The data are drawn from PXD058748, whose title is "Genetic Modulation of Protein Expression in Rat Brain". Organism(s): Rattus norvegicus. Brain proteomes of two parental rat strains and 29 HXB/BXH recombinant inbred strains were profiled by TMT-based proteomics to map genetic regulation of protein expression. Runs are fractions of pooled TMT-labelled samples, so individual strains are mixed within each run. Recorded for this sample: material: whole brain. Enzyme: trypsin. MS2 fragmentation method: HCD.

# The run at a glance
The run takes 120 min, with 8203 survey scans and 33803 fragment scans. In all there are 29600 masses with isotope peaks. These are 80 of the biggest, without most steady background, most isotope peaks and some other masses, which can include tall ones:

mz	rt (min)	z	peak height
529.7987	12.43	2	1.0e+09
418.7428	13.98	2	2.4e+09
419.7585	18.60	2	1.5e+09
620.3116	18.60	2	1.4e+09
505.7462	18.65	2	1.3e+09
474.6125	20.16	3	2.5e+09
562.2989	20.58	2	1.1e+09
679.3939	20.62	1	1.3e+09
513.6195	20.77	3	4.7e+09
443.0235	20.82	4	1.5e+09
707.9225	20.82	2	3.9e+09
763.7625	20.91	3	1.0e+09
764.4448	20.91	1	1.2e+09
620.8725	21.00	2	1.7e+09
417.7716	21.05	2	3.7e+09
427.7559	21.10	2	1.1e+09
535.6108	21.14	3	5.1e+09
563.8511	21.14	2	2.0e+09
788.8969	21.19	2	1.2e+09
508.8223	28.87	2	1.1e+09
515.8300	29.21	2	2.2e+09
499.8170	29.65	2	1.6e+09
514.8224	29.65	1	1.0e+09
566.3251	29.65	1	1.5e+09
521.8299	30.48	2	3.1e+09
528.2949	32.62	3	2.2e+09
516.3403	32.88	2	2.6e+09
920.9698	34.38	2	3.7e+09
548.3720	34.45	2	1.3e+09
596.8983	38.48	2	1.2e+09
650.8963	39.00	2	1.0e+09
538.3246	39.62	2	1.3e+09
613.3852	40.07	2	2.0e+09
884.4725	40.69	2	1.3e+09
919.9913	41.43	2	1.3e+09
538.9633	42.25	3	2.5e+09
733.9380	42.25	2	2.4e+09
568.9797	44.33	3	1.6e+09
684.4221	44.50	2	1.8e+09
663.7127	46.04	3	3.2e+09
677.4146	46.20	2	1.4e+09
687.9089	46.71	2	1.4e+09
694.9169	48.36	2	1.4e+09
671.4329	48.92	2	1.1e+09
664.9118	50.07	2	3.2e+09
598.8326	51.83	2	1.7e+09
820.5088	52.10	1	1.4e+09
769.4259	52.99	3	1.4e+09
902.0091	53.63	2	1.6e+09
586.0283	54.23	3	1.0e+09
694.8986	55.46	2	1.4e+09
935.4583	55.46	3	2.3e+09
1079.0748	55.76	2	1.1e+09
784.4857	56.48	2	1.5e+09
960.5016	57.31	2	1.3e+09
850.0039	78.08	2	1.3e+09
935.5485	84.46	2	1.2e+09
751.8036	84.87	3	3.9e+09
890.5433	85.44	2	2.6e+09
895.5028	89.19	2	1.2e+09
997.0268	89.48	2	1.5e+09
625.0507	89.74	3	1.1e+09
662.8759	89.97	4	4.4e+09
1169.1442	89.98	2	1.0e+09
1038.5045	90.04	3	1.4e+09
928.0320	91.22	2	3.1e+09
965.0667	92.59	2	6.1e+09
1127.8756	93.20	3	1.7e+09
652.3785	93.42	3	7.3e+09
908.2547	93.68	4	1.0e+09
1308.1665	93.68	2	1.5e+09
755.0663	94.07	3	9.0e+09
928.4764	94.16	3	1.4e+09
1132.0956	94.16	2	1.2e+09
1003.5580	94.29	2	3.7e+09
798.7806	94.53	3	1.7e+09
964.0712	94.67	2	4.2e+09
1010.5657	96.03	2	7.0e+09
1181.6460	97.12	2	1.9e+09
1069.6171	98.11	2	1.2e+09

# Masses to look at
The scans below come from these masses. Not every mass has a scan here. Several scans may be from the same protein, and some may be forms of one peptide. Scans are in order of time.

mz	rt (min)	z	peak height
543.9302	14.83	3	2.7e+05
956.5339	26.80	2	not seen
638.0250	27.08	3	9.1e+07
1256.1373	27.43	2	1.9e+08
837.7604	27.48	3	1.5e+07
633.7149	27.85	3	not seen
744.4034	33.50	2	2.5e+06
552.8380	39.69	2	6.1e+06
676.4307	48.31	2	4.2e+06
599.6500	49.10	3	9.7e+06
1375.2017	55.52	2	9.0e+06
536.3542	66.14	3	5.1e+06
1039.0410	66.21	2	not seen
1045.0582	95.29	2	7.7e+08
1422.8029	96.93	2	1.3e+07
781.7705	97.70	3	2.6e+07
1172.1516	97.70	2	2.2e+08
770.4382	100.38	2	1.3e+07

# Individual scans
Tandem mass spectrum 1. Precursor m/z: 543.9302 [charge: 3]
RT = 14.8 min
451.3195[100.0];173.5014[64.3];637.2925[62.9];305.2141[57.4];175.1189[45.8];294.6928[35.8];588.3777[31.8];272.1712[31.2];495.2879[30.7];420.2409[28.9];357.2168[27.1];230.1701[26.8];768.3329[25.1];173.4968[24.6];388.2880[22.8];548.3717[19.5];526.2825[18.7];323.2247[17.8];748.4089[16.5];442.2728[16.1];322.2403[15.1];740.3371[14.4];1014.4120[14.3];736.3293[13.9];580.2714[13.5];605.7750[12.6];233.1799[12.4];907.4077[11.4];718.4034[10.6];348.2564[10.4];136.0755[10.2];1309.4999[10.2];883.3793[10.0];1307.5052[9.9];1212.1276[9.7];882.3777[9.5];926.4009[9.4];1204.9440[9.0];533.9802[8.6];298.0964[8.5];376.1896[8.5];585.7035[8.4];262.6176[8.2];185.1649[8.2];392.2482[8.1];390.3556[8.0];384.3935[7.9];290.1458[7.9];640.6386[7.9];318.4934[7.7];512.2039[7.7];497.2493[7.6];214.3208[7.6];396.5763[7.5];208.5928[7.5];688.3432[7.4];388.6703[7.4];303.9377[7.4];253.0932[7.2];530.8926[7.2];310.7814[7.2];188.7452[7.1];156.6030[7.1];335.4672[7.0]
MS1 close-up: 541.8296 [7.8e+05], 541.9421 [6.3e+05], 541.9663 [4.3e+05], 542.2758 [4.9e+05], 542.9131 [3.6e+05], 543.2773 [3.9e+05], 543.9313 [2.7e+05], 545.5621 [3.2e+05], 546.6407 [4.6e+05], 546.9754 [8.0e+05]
Proposed peptides:
  (+304.21)-DC(+57.02)GMNC(+57.02)HK(+304.21)	firm
Peaks accounted for: {"y1 +K(+304.21)": 451.32, "y2 +H": 588.38, "y2²⁺": 294.69, "y3 +C(+57.02)": 748.41, "y5²⁺ +MN": 497.25, "y7²⁺ +C(+57.02)G": 605.78, "b1 +(+304.21)-D": 420.24, "b2 +C(+57.02)": 580.27, "b3 +G": 637.29, "b4 +M": 768.33, "b5 +N": 882.38, "a1": 392.25, "a4": 740.34, "whole tag": 305.21, "b5 isotope": 883.38}

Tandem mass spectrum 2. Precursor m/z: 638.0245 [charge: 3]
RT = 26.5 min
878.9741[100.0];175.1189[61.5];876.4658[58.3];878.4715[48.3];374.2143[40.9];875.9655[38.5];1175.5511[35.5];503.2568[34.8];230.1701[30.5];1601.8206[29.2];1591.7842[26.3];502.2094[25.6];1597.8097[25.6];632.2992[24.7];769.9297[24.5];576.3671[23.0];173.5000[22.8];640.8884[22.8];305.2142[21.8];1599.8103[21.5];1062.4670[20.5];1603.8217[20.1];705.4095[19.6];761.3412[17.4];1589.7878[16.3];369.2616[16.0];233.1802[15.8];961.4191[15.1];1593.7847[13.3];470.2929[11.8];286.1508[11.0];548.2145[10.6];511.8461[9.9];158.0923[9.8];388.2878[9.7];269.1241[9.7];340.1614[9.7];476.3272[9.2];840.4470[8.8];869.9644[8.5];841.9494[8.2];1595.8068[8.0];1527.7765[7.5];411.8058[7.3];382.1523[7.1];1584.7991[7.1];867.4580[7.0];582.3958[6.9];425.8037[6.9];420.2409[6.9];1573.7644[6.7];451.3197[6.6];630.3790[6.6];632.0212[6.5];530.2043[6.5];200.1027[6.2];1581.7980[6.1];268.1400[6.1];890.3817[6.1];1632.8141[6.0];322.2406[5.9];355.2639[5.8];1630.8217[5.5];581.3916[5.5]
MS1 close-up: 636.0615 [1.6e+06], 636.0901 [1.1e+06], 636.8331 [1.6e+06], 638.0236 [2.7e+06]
Proposed peptides:
  (+304.21)-K(+304.21)LTAEEEEAQR	firm
Peaks accounted for: {"y1 +R": 175.12, "y3 +AQ": 374.21, "y4 +E": 503.26, "y5 +E": 632.30, "y6 +E": 761.34, "y7 +E": 890.38, "y8 +A": 961.42, "y9 +T": 1062.47, "y10 +L": 1175.55, "b1²⁺ +(+304.21)-K(+304.21)": 369.26, "b2²⁺ +L": 425.80, "b3²⁺ +T": 476.33, "b4²⁺ +A": 511.85, "b5²⁺ +E": 576.37, "b6²⁺ +E": 640.89, "b7²⁺ +E": 705.41, "b8²⁺ +E": 769.93, "y1-NH3": 158.09, "y2-NH3": 286.15, "parent-H2O³⁺": 632.02, "whole tag": 305.21}

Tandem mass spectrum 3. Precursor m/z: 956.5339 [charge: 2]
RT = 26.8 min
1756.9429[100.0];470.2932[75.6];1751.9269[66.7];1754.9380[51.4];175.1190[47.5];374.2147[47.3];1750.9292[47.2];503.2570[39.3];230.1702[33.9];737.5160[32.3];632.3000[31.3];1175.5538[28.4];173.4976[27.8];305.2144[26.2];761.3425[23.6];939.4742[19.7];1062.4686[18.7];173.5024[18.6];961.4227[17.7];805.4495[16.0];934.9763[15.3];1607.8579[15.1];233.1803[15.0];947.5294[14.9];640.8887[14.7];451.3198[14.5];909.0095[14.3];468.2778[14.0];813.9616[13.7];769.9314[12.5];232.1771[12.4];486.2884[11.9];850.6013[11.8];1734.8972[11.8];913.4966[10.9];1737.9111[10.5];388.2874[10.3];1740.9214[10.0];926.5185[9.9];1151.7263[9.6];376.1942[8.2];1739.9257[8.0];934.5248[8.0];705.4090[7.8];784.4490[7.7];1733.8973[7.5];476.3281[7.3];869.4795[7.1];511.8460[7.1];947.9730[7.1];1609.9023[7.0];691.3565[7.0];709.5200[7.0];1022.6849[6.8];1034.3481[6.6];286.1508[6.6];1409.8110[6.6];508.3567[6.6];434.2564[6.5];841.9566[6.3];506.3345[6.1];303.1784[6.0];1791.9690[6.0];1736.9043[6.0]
The same neutral mass as scan 2, at another charge and at about the same time. Shared peaks include scan 2's y1, y3, y4, y5, y6, y8, y9 and y10.
Proposed peptides:
  (+304.21)-K(+304.21)LTAEEEEAQR	firm
Peaks accounted for: {"y1 +R": 175.12, "y2 +Q": 303.18, "y3 +A": 374.21, "y4 +E": 503.26, "y5 +E": 632.30, "y6 +E": 761.34, "y8 +AE": 961.42, "y9 +T": 1062.47, "y10 +L": 1175.55, "b1 +(+304.21)-K(+304.21)": 737.52, "b2 +L": 850.60, "b4 +TA": 1022.68, "b5 +E": 1151.73, "b6²⁺ +E": 640.89, "b7 +E": 1409.81, "b7²⁺": 705.41, "b8²⁺ +E": 769.93, "b9 +A": 1609.90, "b9²⁺": 805.45, "b10²⁺ +Q": 869.48, "y2-NH3": 286.15, "a1": 709.52, "parent-H2O²⁺": 947.53, "whole tag": 305.21}

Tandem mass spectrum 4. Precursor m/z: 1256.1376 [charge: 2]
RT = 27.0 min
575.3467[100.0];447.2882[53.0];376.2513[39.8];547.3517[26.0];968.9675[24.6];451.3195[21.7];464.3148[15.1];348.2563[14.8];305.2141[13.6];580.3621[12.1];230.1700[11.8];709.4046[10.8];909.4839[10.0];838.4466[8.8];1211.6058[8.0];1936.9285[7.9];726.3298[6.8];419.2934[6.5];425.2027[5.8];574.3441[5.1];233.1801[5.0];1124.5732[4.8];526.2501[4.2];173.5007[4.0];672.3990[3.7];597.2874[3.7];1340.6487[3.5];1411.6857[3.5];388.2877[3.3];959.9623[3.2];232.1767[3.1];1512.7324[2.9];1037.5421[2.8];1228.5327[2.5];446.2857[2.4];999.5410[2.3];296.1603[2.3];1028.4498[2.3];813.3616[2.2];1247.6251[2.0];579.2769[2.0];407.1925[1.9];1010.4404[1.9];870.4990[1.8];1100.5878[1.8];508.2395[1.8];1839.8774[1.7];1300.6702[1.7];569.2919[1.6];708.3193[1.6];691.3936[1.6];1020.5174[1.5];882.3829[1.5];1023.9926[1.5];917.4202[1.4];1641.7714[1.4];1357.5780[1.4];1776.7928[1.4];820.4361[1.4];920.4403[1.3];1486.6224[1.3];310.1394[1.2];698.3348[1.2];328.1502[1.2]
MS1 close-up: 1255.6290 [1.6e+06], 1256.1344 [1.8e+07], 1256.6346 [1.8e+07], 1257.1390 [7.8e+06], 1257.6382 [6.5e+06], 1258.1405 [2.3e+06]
Proposed peptides:
  (+304.21)-AAQPPTETAESSQAEEEK(+304.21)	firm
Peaks accounted for: {"y1 +K(+304.21)": 451.32, "y2 +E": 580.36, "y3 +E": 709.40, "y4 +E": 838.45, "y5 +A": 909.48, "y6 +Q": 1037.54, "y7 +S": 1124.57, "y8 +S": 1211.61, "y9 +E": 1340.65, "y10 +A": 1411.69, "y11 +T": 1512.73, "y12 +E": 1641.77, "y14 +PT": 1839.88, "y14²⁺": 920.44, "y15 +P": 1936.93, "y15²⁺": 968.97, "b1 +(+304.21)-A": 376.25, "b2 +A": 447.29, "b3 +Q": 575.35, "b4 +P": 672.40, "b6 +PT": 870.50, "b7 +E": 999.54, "b8 +T": 1100.59, "b10 +AE": 1300.67, "y3-H2O": 691.39, "y4-H2O": 820.44, "y6-NH3": 1020.52, "y15-H2O²⁺": 959.96, "y16-H2O²⁺": 1023.99, "a1": 348.26, "a2": 419.29, "a3": 547.35, "parent-NH3²⁺": 1247.63, "int PPT": 296.16, "int PTE-H2O": 310.14, "int PTE": 328.15, "int PPTE": 425.20, "int PPTET": 526.25, "int PPTETA": 597.29, "whole tag": 305.21}

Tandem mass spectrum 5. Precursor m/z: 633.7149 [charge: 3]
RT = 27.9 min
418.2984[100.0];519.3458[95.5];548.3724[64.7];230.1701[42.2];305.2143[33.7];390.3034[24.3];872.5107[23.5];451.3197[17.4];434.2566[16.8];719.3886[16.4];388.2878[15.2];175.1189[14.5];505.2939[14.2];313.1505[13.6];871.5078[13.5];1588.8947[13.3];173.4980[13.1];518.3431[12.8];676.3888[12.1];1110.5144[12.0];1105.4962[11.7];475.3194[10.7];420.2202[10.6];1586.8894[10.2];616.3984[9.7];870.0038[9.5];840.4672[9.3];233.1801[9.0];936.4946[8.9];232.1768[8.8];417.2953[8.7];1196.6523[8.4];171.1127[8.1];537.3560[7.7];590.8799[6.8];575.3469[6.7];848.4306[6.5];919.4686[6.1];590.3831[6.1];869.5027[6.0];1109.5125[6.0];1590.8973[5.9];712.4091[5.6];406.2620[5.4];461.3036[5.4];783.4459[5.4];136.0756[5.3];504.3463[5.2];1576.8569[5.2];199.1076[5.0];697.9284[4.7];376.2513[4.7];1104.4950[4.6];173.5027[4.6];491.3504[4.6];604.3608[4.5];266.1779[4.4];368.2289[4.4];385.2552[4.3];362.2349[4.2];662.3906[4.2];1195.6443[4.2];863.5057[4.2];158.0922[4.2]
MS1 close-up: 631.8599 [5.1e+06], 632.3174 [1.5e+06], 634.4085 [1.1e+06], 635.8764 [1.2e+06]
Proposed peptides:
  (+304.21)-EAVDEAK(+304.21)PK(+304.21)	firm
Peaks accounted for: {"y1 +K(+304.21)": 451.32, "y2 +P": 548.37, "y5²⁺ +EAK(+304.21)": 590.88, "y7²⁺ +VD": 697.93, "b1 +(+304.21)-E": 434.26, "b2 +A": 505.29, "b3 +V": 604.36, "b4 +D": 719.39, "b5 +E": 848.43, "b6 +A": 919.47, "b7²⁺ +K(+304.21)": 676.39, "y2-NH3²⁺": 266.18, "a1": 406.26, "whole tag": 305.21}

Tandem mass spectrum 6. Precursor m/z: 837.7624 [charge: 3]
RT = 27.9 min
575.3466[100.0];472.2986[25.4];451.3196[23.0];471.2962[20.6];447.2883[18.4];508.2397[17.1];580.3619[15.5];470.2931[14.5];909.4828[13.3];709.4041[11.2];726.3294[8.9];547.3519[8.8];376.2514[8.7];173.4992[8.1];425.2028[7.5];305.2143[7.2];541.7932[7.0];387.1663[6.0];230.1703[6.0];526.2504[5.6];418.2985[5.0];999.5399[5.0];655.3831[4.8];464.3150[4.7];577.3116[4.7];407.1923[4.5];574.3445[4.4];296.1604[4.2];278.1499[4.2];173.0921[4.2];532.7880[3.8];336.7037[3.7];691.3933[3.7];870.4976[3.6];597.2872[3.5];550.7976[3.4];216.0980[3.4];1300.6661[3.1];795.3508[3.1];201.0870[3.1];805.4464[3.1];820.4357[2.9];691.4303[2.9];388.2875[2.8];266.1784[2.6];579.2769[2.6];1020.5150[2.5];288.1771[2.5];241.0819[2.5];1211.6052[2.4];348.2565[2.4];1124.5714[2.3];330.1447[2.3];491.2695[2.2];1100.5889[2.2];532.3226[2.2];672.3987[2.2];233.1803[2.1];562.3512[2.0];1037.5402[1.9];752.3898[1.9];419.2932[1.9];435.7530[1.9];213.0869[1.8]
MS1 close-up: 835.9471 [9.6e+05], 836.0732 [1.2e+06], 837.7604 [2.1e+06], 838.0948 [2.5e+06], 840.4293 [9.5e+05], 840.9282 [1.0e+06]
The same neutral mass as scan 4, at another charge. The peaks in common include that scan's b10, y1, y2, y3, y5, y6, y7 and y8.
Proposed peptides:
  (+304.21)-AAQPPTETAESSQAEEEK(+304.21)	firm
Peaks accounted for: {"y1 +K(+304.21)": 451.32, "y2 +E": 580.36, "y3 +E": 709.40, "y5 +AE": 909.48, "y6 +Q": 1037.54, "y7 +S": 1124.57, "y8 +S": 1211.61, "b1 +(+304.21)-A": 376.25, "b2 +A": 447.29, "b3 +Q": 575.35, "b4 +P": 672.40, "b6 +PT": 870.50, "b7 +E": 999.54, "b8 +T": 1100.59, "b10 +AE": 1300.67, "y2-H2O": 562.35, "y3-H2O": 691.39, "y4-H2O": 820.44, "y6-NH3": 1020.52, "a1": 348.26, "a2": 419.29, "a3": 547.35, "int TA": 173.09, "int AE": 201.09, "int SQ": 216.10, "int PPT-H2O": 278.15, "int PPT": 296.16, "int PPTE": 425.20, "int PPTET": 526.25, "int PPTETA": 597.29, "whole tag": 305.21}

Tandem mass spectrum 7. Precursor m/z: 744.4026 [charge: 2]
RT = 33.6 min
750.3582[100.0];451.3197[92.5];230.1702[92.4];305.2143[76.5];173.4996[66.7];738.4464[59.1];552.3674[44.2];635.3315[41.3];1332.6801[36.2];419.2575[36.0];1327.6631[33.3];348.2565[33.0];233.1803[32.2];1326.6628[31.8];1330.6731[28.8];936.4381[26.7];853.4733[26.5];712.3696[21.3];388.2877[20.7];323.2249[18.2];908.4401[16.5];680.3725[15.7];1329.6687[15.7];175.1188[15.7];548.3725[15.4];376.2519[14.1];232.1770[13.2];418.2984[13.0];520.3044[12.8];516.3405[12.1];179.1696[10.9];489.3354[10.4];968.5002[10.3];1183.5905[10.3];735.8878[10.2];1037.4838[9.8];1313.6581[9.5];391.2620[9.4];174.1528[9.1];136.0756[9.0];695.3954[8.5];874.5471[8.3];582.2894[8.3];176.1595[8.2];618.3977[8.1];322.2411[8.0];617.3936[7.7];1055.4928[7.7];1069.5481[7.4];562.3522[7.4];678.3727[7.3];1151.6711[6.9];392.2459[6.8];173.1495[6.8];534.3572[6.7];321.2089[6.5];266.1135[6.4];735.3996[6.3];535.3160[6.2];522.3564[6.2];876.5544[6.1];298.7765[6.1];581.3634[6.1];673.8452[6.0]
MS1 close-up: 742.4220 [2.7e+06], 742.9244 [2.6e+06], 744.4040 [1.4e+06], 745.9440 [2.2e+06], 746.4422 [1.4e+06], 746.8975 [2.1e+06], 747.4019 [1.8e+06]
Proposed peptides:
  (+304.21)-NTDDWTK(+304.21)	firm
Peaks accounted for: {"y1 +K(+304.21)": 451.32, "y2 +T": 552.37, "y3 +W": 738.45, "y4 +D": 853.47, "y5 +D": 968.50, "y6 +T": 1069.55, "b1 +(+304.21)-N": 419.26, "b2 +T": 520.30, "b3 +D": 635.33, "b4 +D": 750.36, "b5 +W": 936.44, "b6 +T": 1037.48, "y2-H2O": 534.36, "a1": 391.26, "a5": 908.44, "parent-H2O²⁺": 735.40, "parent-NH3²⁺": 735.89, "whole tag": 305.21}

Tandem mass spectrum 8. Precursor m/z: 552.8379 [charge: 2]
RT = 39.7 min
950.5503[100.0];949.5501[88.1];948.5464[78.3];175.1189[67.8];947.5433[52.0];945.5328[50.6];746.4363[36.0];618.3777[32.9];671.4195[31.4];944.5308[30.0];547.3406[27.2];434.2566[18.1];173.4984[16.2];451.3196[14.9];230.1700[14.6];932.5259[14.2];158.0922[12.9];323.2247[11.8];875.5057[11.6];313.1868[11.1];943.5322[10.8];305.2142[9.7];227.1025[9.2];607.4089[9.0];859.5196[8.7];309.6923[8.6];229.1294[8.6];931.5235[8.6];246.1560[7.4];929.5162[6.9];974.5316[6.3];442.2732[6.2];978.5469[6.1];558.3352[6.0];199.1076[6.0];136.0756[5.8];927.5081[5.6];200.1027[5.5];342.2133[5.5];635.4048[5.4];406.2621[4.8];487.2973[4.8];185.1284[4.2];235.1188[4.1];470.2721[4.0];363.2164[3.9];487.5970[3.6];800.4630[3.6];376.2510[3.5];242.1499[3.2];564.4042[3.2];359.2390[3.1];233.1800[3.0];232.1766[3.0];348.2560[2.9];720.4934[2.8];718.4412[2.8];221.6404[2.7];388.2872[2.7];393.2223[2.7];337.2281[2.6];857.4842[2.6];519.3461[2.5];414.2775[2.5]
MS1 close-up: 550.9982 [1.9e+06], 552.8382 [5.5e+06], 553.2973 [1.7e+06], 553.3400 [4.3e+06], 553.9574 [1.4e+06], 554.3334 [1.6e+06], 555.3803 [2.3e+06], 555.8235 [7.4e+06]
Proposed peptides:
  (+304.21)-ELAQLAR	fair
  (+304.21)-EIAQLAR	speculative
These differ only by I and L, which have the same mass.
Peaks accounted for (first sequence): {"y1 +R": 175.12, "y2 +A": 246.16, "y3 +L": 359.24, "y4 +Q": 487.30, "y5 +A": 558.34, "y6 +L": 671.42, "b1 +(+304.21)-E": 434.26, "b2 +L": 547.34, "b3 +A": 618.38, "b4 +Q": 746.44, "b5 +L": 859.52, "y1-NH3": 158.09, "y2-NH3": 229.13, "y3-NH3": 342.21, "y4-NH3": 470.27, "a1": 406.26, "a2": 519.35, "a4": 718.44, "int LAQ": 313.19, "whole tag": 305.21}

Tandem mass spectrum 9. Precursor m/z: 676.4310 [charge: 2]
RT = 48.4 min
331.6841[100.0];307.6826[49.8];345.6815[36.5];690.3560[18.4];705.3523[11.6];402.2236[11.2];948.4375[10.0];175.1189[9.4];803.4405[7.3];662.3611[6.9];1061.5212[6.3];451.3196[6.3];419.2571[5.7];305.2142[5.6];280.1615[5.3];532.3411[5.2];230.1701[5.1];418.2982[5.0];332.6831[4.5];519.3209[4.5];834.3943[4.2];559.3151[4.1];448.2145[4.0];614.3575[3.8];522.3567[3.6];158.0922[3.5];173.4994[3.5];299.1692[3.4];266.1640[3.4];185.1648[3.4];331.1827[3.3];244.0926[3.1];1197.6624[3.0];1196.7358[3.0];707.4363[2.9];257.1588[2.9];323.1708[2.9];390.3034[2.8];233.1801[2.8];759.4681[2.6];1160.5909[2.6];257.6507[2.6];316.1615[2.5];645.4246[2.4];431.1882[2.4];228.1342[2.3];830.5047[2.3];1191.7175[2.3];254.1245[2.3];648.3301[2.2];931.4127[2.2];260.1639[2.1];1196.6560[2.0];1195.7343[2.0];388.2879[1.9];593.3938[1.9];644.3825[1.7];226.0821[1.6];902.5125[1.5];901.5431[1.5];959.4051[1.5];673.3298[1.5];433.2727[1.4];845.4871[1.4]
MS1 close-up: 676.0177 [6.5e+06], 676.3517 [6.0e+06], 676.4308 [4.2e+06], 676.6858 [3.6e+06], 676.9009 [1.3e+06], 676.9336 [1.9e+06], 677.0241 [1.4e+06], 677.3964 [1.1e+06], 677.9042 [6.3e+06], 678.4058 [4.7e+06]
Proposed peptides:
  (+304.21)-LNINAAK(+304.21)	good
Peaks accounted for: {"y1 +K(+304.21)": 451.32, "y2 +A": 522.36, "y3 +A": 593.39, "y4 +N": 707.44, "b1 +(+304.21)-L": 418.30, "b2 +N": 532.34, "b3 +I": 645.42, "b4 +N": 759.47, "b5 +A": 830.50, "b6 +A": 901.54, "a1": 390.30, "whole tag": 305.21}

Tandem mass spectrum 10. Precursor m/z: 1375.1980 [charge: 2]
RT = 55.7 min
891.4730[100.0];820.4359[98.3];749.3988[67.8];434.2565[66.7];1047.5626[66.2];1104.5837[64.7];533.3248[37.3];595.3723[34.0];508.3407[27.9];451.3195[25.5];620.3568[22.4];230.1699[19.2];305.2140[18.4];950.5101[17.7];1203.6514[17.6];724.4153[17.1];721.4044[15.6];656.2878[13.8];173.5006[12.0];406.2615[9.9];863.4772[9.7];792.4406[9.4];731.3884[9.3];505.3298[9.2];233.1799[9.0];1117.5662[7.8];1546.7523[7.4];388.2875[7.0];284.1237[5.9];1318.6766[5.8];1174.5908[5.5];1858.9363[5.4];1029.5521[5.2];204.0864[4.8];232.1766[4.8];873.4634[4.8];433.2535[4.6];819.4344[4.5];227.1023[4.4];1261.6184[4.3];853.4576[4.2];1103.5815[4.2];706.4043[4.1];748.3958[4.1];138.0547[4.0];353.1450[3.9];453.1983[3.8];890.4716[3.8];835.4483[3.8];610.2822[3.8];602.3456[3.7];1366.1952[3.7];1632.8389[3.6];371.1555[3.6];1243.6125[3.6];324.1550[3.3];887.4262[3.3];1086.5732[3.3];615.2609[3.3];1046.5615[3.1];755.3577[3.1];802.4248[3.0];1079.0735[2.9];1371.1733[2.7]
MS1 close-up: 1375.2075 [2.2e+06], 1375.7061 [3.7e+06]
Proposed peptides:
  (+304.21)-EVSEAAPEGSLGDVGPPEESGK(+304.21)	firm
Peaks accounted for: {"y1 +K(+304.21)": 451.32, "y2 +G": 508.34, "y3 +S": 595.37, "y4 +E": 724.42, "y5 +E": 853.46, "y6 +P": 950.51, "y7 +P": 1047.56, "y8 +G": 1104.58, "y9 +V": 1203.65, "y10 +D": 1318.68, "y14": 1632.84, "y16 +PE": 1858.94, "b1 +(+304.21)-E": 434.26, "b2 +V": 533.32, "b3 +S": 620.36, "b4 +E": 749.40, "b5 +A": 820.44, "b6 +A": 891.47, "b8 +PE": 1117.57, "b9 +G": 1174.59, "b10 +S": 1261.62, "b13 +LGD": 1546.75, "y4-H2O": 706.40, "y5-H2O": 835.45, "y7-H2O": 1029.55, "y8-H2O": 1086.57, "b3-H2O": 602.35, "b4-H2O": 731.39, "b5-H2O": 802.42, "b6-H2O": 873.46, "b10-H2O": 1243.61, "a1": 406.26, "a2": 505.33, "a4": 721.40, "a5": 792.44, "a6": 863.48, "parent-H2O²⁺": 1366.20, "int PE": 227.10, "int PEG": 284.12, "int PPE": 324.16, "int PEGS": 371.16, "int PPEE": 453.20, "whole tag": 305.21}

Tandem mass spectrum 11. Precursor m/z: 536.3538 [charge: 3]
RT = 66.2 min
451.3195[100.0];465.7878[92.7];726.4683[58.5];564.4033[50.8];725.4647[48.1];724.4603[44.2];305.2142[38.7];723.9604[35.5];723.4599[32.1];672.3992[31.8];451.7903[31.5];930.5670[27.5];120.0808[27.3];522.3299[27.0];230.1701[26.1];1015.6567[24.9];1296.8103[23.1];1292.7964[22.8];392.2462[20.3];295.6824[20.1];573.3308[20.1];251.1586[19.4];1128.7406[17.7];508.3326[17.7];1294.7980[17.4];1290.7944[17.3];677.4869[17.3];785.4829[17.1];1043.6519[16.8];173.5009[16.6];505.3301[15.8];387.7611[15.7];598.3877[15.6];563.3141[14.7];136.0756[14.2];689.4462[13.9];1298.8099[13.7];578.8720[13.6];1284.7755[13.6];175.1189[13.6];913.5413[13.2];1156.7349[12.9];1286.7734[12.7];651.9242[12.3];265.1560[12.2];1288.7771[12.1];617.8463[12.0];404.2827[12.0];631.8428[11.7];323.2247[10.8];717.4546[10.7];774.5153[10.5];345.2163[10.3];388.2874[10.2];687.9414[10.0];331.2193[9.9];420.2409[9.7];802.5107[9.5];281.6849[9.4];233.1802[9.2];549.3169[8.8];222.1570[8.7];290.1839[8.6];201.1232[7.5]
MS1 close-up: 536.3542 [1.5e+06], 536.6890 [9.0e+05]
Proposed peptides:
  (+304.21)-REVIQILK(+304.21)	good
Peaks accounted for: {"y1 +K(+304.21)": 451.32, "y2 +L": 564.40, "y3 +I": 677.49, "b2²⁺ +(+304.21)-RE": 295.68, "b3²⁺ +V": 345.22, "b4 +I": 802.51, "b5 +Q": 930.57, "b5²⁺": 465.79, "b6 +I": 1043.65, "b6²⁺": 522.33, "b7 +L": 1156.73, "b7²⁺": 578.87, "b2-NH3": 573.33, "b3-NH3": 672.40, "b4-NH3": 785.48, "b5-NH3": 913.54, "a4": 774.52, "a6": 1015.66, "a7": 1128.74, "whole tag": 305.21}

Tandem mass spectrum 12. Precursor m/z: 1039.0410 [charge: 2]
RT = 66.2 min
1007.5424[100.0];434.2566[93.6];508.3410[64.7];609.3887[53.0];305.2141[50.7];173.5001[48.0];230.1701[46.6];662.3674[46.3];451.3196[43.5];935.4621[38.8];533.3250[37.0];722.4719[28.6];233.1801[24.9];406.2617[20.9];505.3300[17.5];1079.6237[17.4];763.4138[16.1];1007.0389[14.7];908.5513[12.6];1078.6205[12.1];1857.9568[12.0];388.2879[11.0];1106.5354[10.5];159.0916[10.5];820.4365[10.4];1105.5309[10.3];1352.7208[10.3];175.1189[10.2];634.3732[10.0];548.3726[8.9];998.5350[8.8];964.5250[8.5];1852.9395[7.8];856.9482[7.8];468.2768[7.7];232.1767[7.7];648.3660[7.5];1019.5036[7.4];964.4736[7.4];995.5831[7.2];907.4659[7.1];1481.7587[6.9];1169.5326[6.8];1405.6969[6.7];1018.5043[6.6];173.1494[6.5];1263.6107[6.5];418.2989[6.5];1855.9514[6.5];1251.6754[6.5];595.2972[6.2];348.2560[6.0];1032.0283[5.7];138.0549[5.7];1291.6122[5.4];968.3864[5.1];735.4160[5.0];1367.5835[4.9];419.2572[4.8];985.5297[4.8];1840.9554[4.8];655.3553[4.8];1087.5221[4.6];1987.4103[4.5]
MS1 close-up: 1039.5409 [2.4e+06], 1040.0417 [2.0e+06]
Proposed peptides:
  (+304.21)-EVETGDM(+15.99)SWLTGK(+304.21)	firm
Peaks accounted for: {"y1 +K(+304.21)": 451.32, "y2 +G": 508.34, "y3 +T": 609.39, "y4 +L": 722.47, "y5 +W": 908.55, "y6 +S": 995.58, "b1 +(+304.21)-E": 434.26, "b2 +V": 533.33, "b3 +E": 662.37, "b4 +T": 763.41, "b5 +G": 820.44, "b6 +D": 935.46, "b8 +M(+15.99)S": 1169.53, "y7-CH4SO": 1078.62, "b7-CH4SO": 1018.50, "b8-CH4SO": 1105.53, "b9-CH4SO": 1291.61, "a1": 406.26, "a2": 505.33, "a3": 634.37, "a4": 735.42, "a6": 907.47, "parent-CH4SO²⁺": 1007.04, "W immonium": 159.09, "whole tag": 305.21, "b7-CH4SO isotope": 1019.50, "b8-CH4SO isotope": 1106.54}

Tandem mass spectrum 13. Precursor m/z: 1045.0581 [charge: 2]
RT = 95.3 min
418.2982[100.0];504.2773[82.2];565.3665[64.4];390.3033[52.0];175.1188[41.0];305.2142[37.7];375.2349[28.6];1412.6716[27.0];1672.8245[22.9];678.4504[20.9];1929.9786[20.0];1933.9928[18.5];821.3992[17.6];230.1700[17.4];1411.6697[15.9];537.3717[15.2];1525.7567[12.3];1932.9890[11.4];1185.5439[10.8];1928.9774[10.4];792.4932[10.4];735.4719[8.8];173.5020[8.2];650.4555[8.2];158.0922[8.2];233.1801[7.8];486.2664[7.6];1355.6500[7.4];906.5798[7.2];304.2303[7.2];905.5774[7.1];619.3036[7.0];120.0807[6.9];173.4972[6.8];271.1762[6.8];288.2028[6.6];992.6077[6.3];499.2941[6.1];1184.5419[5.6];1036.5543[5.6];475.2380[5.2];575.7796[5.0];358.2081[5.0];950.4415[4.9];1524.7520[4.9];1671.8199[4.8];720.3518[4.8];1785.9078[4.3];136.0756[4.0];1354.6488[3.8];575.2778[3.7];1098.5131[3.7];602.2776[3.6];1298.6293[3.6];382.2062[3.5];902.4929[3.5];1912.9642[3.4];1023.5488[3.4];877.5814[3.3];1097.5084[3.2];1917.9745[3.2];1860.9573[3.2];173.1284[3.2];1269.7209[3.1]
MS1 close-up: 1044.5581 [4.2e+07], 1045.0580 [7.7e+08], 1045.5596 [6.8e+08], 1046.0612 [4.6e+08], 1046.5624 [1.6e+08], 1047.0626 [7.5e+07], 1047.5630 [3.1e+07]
Proposed peptides:
  (+304.21)-LFIGGLSFETTDESLR	firm
Peaks accounted for: {"y1 +R": 175.12, "y2 +L": 288.20, "y3 +S": 375.23, "y4 +E": 504.28, "y5 +D": 619.30, "y6 +T": 720.35, "y7 +T": 821.40, "y8 +E": 950.44, "y9 +F": 1097.51, "y10 +S": 1184.54, "y12 +GL": 1354.65, "y13 +G": 1411.67, "y14 +I": 1524.75, "y15 +F": 1671.82, "b1 +(+304.21)-L": 418.30, "b2 +F": 565.37, "b3 +I": 678.45, "b4 +G": 735.47, "b5 +G": 792.49, "b6 +L": 905.58, "b7 +S": 992.61, "y1-NH3": 158.09, "y2-NH3": 271.18, "y3-NH3": 358.21, "y4-H2O": 486.27, "y5-NH3": 602.28, "a1": 390.30, "a2": 537.37, "a3": 650.46, "a6": 877.58, "parent-NH3²⁺": 1036.55, "F immonium": 120.08, "whole tag": 305.21, "b6 isotope": 906.58, "y9 isotope": 1098.51, "y13 isotope": 1412.67}

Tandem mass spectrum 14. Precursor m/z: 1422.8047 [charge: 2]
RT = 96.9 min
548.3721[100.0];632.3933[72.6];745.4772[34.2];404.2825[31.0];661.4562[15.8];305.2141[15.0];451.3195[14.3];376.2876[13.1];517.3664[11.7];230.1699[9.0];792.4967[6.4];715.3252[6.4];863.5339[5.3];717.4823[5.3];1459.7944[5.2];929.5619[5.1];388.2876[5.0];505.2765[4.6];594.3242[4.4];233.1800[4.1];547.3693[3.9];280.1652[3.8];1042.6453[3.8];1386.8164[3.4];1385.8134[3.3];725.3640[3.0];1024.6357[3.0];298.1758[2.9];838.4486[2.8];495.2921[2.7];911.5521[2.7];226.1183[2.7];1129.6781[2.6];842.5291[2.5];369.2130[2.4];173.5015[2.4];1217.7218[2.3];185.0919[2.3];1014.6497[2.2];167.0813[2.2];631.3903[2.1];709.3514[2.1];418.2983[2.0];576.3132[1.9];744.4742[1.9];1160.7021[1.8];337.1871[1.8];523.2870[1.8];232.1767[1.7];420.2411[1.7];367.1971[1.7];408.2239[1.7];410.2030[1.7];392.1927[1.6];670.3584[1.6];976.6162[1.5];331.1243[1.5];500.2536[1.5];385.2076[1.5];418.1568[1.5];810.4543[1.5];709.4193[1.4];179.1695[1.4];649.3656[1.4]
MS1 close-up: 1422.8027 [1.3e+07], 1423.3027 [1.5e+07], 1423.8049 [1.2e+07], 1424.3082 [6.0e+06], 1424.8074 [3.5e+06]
Proposed peptides:
  (+304.21)-VLDLPSLSSQDPAGPSLAMLPK(+304.21)	firm
Peaks accounted for: {"y1 +K(+304.21)": 451.32, "y2 +P": 548.37, "y3 +L": 661.46, "y4 +M": 792.50, "y5 +A": 863.53, "y6 +L": 976.62, "y8 +PS": 1160.70, "y9 +G": 1217.72, "y11 +PA": 1385.81, "b1 +(+304.21)-V": 404.28, "b2 +L": 517.37, "b3 +D": 632.39, "b4 +L": 745.48, "b5 +P": 842.53, "b6 +S": 929.56, "b7 +L": 1042.65, "b8 +S": 1129.68, "b11 +SQD": 1459.79, "b6-H2O": 911.55, "b7-H2O": 1024.64, "a1": 376.29, "a4": 717.48, "a7": 1014.65, "int PS-H2O": 167.08, "int PS": 185.09, "int PAG": 226.12, "int LPS-H2O": 280.17, "int LPS": 298.18, "int SQD": 331.12, "int PSLA": 369.21, "int PSLS": 385.21, "int PAGPS": 410.20, "int SSQD": 418.16, "int PSLAM": 500.25, "int PAGPSL": 523.29, "whole tag": 305.21, "y11 isotope": 1386.82}

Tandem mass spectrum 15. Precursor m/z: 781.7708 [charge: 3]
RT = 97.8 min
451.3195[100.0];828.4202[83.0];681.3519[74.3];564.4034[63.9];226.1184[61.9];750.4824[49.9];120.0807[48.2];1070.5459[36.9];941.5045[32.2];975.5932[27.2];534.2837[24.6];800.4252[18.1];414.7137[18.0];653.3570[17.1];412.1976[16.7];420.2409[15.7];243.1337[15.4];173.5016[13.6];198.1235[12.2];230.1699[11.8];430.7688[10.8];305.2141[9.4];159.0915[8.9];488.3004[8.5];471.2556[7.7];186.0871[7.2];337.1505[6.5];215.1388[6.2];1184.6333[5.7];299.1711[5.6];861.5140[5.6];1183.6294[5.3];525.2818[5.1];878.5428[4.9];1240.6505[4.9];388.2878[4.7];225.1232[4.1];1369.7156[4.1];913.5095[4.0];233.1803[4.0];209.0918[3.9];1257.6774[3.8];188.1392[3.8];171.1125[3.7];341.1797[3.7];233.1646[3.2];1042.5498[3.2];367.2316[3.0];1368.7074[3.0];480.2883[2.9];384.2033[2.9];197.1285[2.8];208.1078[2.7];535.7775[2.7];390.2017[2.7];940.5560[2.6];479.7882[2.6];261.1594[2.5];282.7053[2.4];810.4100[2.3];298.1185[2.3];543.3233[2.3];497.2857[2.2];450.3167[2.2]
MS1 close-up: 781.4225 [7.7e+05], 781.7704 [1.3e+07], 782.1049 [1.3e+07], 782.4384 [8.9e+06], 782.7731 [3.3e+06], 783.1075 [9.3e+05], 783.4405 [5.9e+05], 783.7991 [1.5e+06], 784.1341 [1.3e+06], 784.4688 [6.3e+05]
Proposed peptides:
  (+304.21)-DNFFIELGQPQWLK(+304.21)	firm
Peaks accounted for: {"y1 +K(+304.21)": 451.32, "y2 +L": 564.40, "y2²⁺": 282.71, "y3 +W": 750.48, "y4 +Q": 878.54, "y5 +P": 975.59, "y5²⁺": 488.30, "b1 +(+304.21)-D": 420.24, "b2 +N": 534.28, "b3 +F": 681.35, "b4 +F": 828.42, "b5 +I": 941.50, "b6 +E": 1070.55, "b7 +L": 1183.63, "b8 +G": 1240.65, "b9 +Q": 1368.71, "y3-NH3²⁺": 367.23, "y4-NH3": 861.51, "y5-NH3²⁺": 479.79, "b4-H2O": 810.41, "a3": 653.36, "a4": 800.43, "a5": 913.51, "a6": 1042.55, "int LG": 171.11, "int GQ": 186.09, "int QP-CO": 198.12, "int IE-CO": 215.14, "int IE-H2O": 225.12, "int QP": 226.12, "int FI-CO": 233.16, "int IE": 243.13, "int FI": 261.16, "int LGQ": 299.17, "int FIE": 390.20, "int PQW": 412.20, "int PQWL": 525.28, "F immonium": 120.08, "W immonium": 159.09, "whole tag": 305.21, "y5-NH3²⁺ isotope": 480.29, "b7 isotope": 1184.63, "b9 isotope": 1369.72}

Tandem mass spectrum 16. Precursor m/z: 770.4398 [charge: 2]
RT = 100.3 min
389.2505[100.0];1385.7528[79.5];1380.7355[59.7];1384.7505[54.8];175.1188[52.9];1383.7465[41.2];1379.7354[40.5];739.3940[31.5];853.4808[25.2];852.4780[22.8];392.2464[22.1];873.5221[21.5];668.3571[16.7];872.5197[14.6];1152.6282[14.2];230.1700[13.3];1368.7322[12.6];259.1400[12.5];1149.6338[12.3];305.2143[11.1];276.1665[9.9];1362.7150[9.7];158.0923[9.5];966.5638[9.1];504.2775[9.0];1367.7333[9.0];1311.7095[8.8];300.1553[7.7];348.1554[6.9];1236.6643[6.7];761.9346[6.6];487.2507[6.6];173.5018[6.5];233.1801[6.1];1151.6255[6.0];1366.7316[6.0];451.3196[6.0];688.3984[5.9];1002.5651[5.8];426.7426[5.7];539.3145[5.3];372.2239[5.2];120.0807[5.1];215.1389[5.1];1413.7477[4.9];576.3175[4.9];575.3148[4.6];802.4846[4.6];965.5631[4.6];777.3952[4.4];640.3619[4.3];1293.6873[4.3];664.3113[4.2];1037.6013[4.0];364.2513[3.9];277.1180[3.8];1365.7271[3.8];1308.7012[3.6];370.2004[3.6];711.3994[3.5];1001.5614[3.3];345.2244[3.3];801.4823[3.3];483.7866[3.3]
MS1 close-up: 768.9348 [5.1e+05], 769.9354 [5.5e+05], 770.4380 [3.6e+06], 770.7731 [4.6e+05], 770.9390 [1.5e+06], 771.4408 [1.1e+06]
Proposed peptides:
  (+304.21)-SFEALLADLTR	firm
Peaks accounted for: {"y1 +R": 175.12, "y2 +T": 276.17, "y3 +L": 389.25, "y4 +D": 504.28, "y5 +A": 575.31, "y6 +L": 688.40, "y7 +L": 801.48, "y8 +A": 872.52, "y9 +E": 1001.56, "b1 +(+304.21)-S": 392.25, "b2 +F": 539.31, "b3 +E": 668.36, "b4 +A": 739.39, "b5 +L": 852.48, "b6 +L": 965.56, "b8 +AD": 1151.63, "y1-NH3": 158.09, "y2-NH3": 259.14, "y3-NH3": 372.22, "y4-NH3": 487.25, "a1": 364.25, "a3": 640.36, "a4": 711.40, "int LT": 215.14, "int FE": 277.12, "int LAD": 300.16, "int FEA": 348.16, "F immonium": 120.08, "whole tag": 305.21}

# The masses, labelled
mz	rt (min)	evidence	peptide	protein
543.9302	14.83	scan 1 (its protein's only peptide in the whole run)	(+304.21)-DC(+57.02)GMNC(+57.02)HK(+304.21)	Rasgrp1 (rests on one peptide)
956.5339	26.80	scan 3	(+304.21)-K(+304.21)LTAEEEEAQR	Slc8a2
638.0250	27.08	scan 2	(+304.21)-K(+304.21)LTAEEEEAQR	Slc8a2
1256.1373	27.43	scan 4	(+304.21)-AAQPPTETAESSQAEEEK(+304.21)	Gap43
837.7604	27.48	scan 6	(+304.21)-AAQPPTETAESSQAEEEK(+304.21)	Gap43
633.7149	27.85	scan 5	(+304.21)-EAVDEAK(+304.21)PK(+304.21)	Gap43
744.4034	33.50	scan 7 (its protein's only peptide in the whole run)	(+304.21)-NTDDWTK(+304.21)	Samd9 (rests on one peptide)
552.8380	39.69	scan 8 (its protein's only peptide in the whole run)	(+304.21)-ELAQLAR (I or L uncertain)	Spast (or a close relative) (rests on one peptide)
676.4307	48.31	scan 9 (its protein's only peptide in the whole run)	(+304.21)-LNINAAK(+304.21)	Ada (rests on one peptide)
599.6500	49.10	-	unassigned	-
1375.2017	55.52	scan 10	(+304.21)-EVSEAAPEGSLGDVGPPEESGK(+304.21)	Gspt2
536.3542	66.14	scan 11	(+304.21)-REVIQILK(+304.21)	Slc8a2
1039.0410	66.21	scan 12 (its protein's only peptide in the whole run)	(+304.21)-EVETGDM(+15.99)SWLTGK(+304.21)	Aifm3 (rests on one peptide)
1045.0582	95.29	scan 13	(+304.21)-LFIGGLSFETTDESLR	Hnrnpa1
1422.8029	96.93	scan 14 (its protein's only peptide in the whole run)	(+304.21)-VLDLPSLSSQDPAGPSLAMLPK(+304.21)	Itih4 (rests on one peptide)
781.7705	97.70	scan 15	(+304.21)-DNFFIELGQPQWLK(+304.21)	Slc8a2
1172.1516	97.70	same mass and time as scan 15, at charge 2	(+304.21)-DNFFIELGQPQWLK(+304.21)	Slc8a2
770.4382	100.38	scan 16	(+304.21)-SFEALLADLTR	RCG50095 (A6JVF0)

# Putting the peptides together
- Scans 2, 3, 11 and 15: 3 peptides of Sodium/calcium exchanger 2 (Slc8a2, P48768). These scans cover residues 313-320, 605-618 and 634-644 of its 921 residues.
- Scans 4, 5 and 6: 2 peptides of Neuromodulin (Gap43, P07936). These scans cover residues 181-207 of its 226 residues.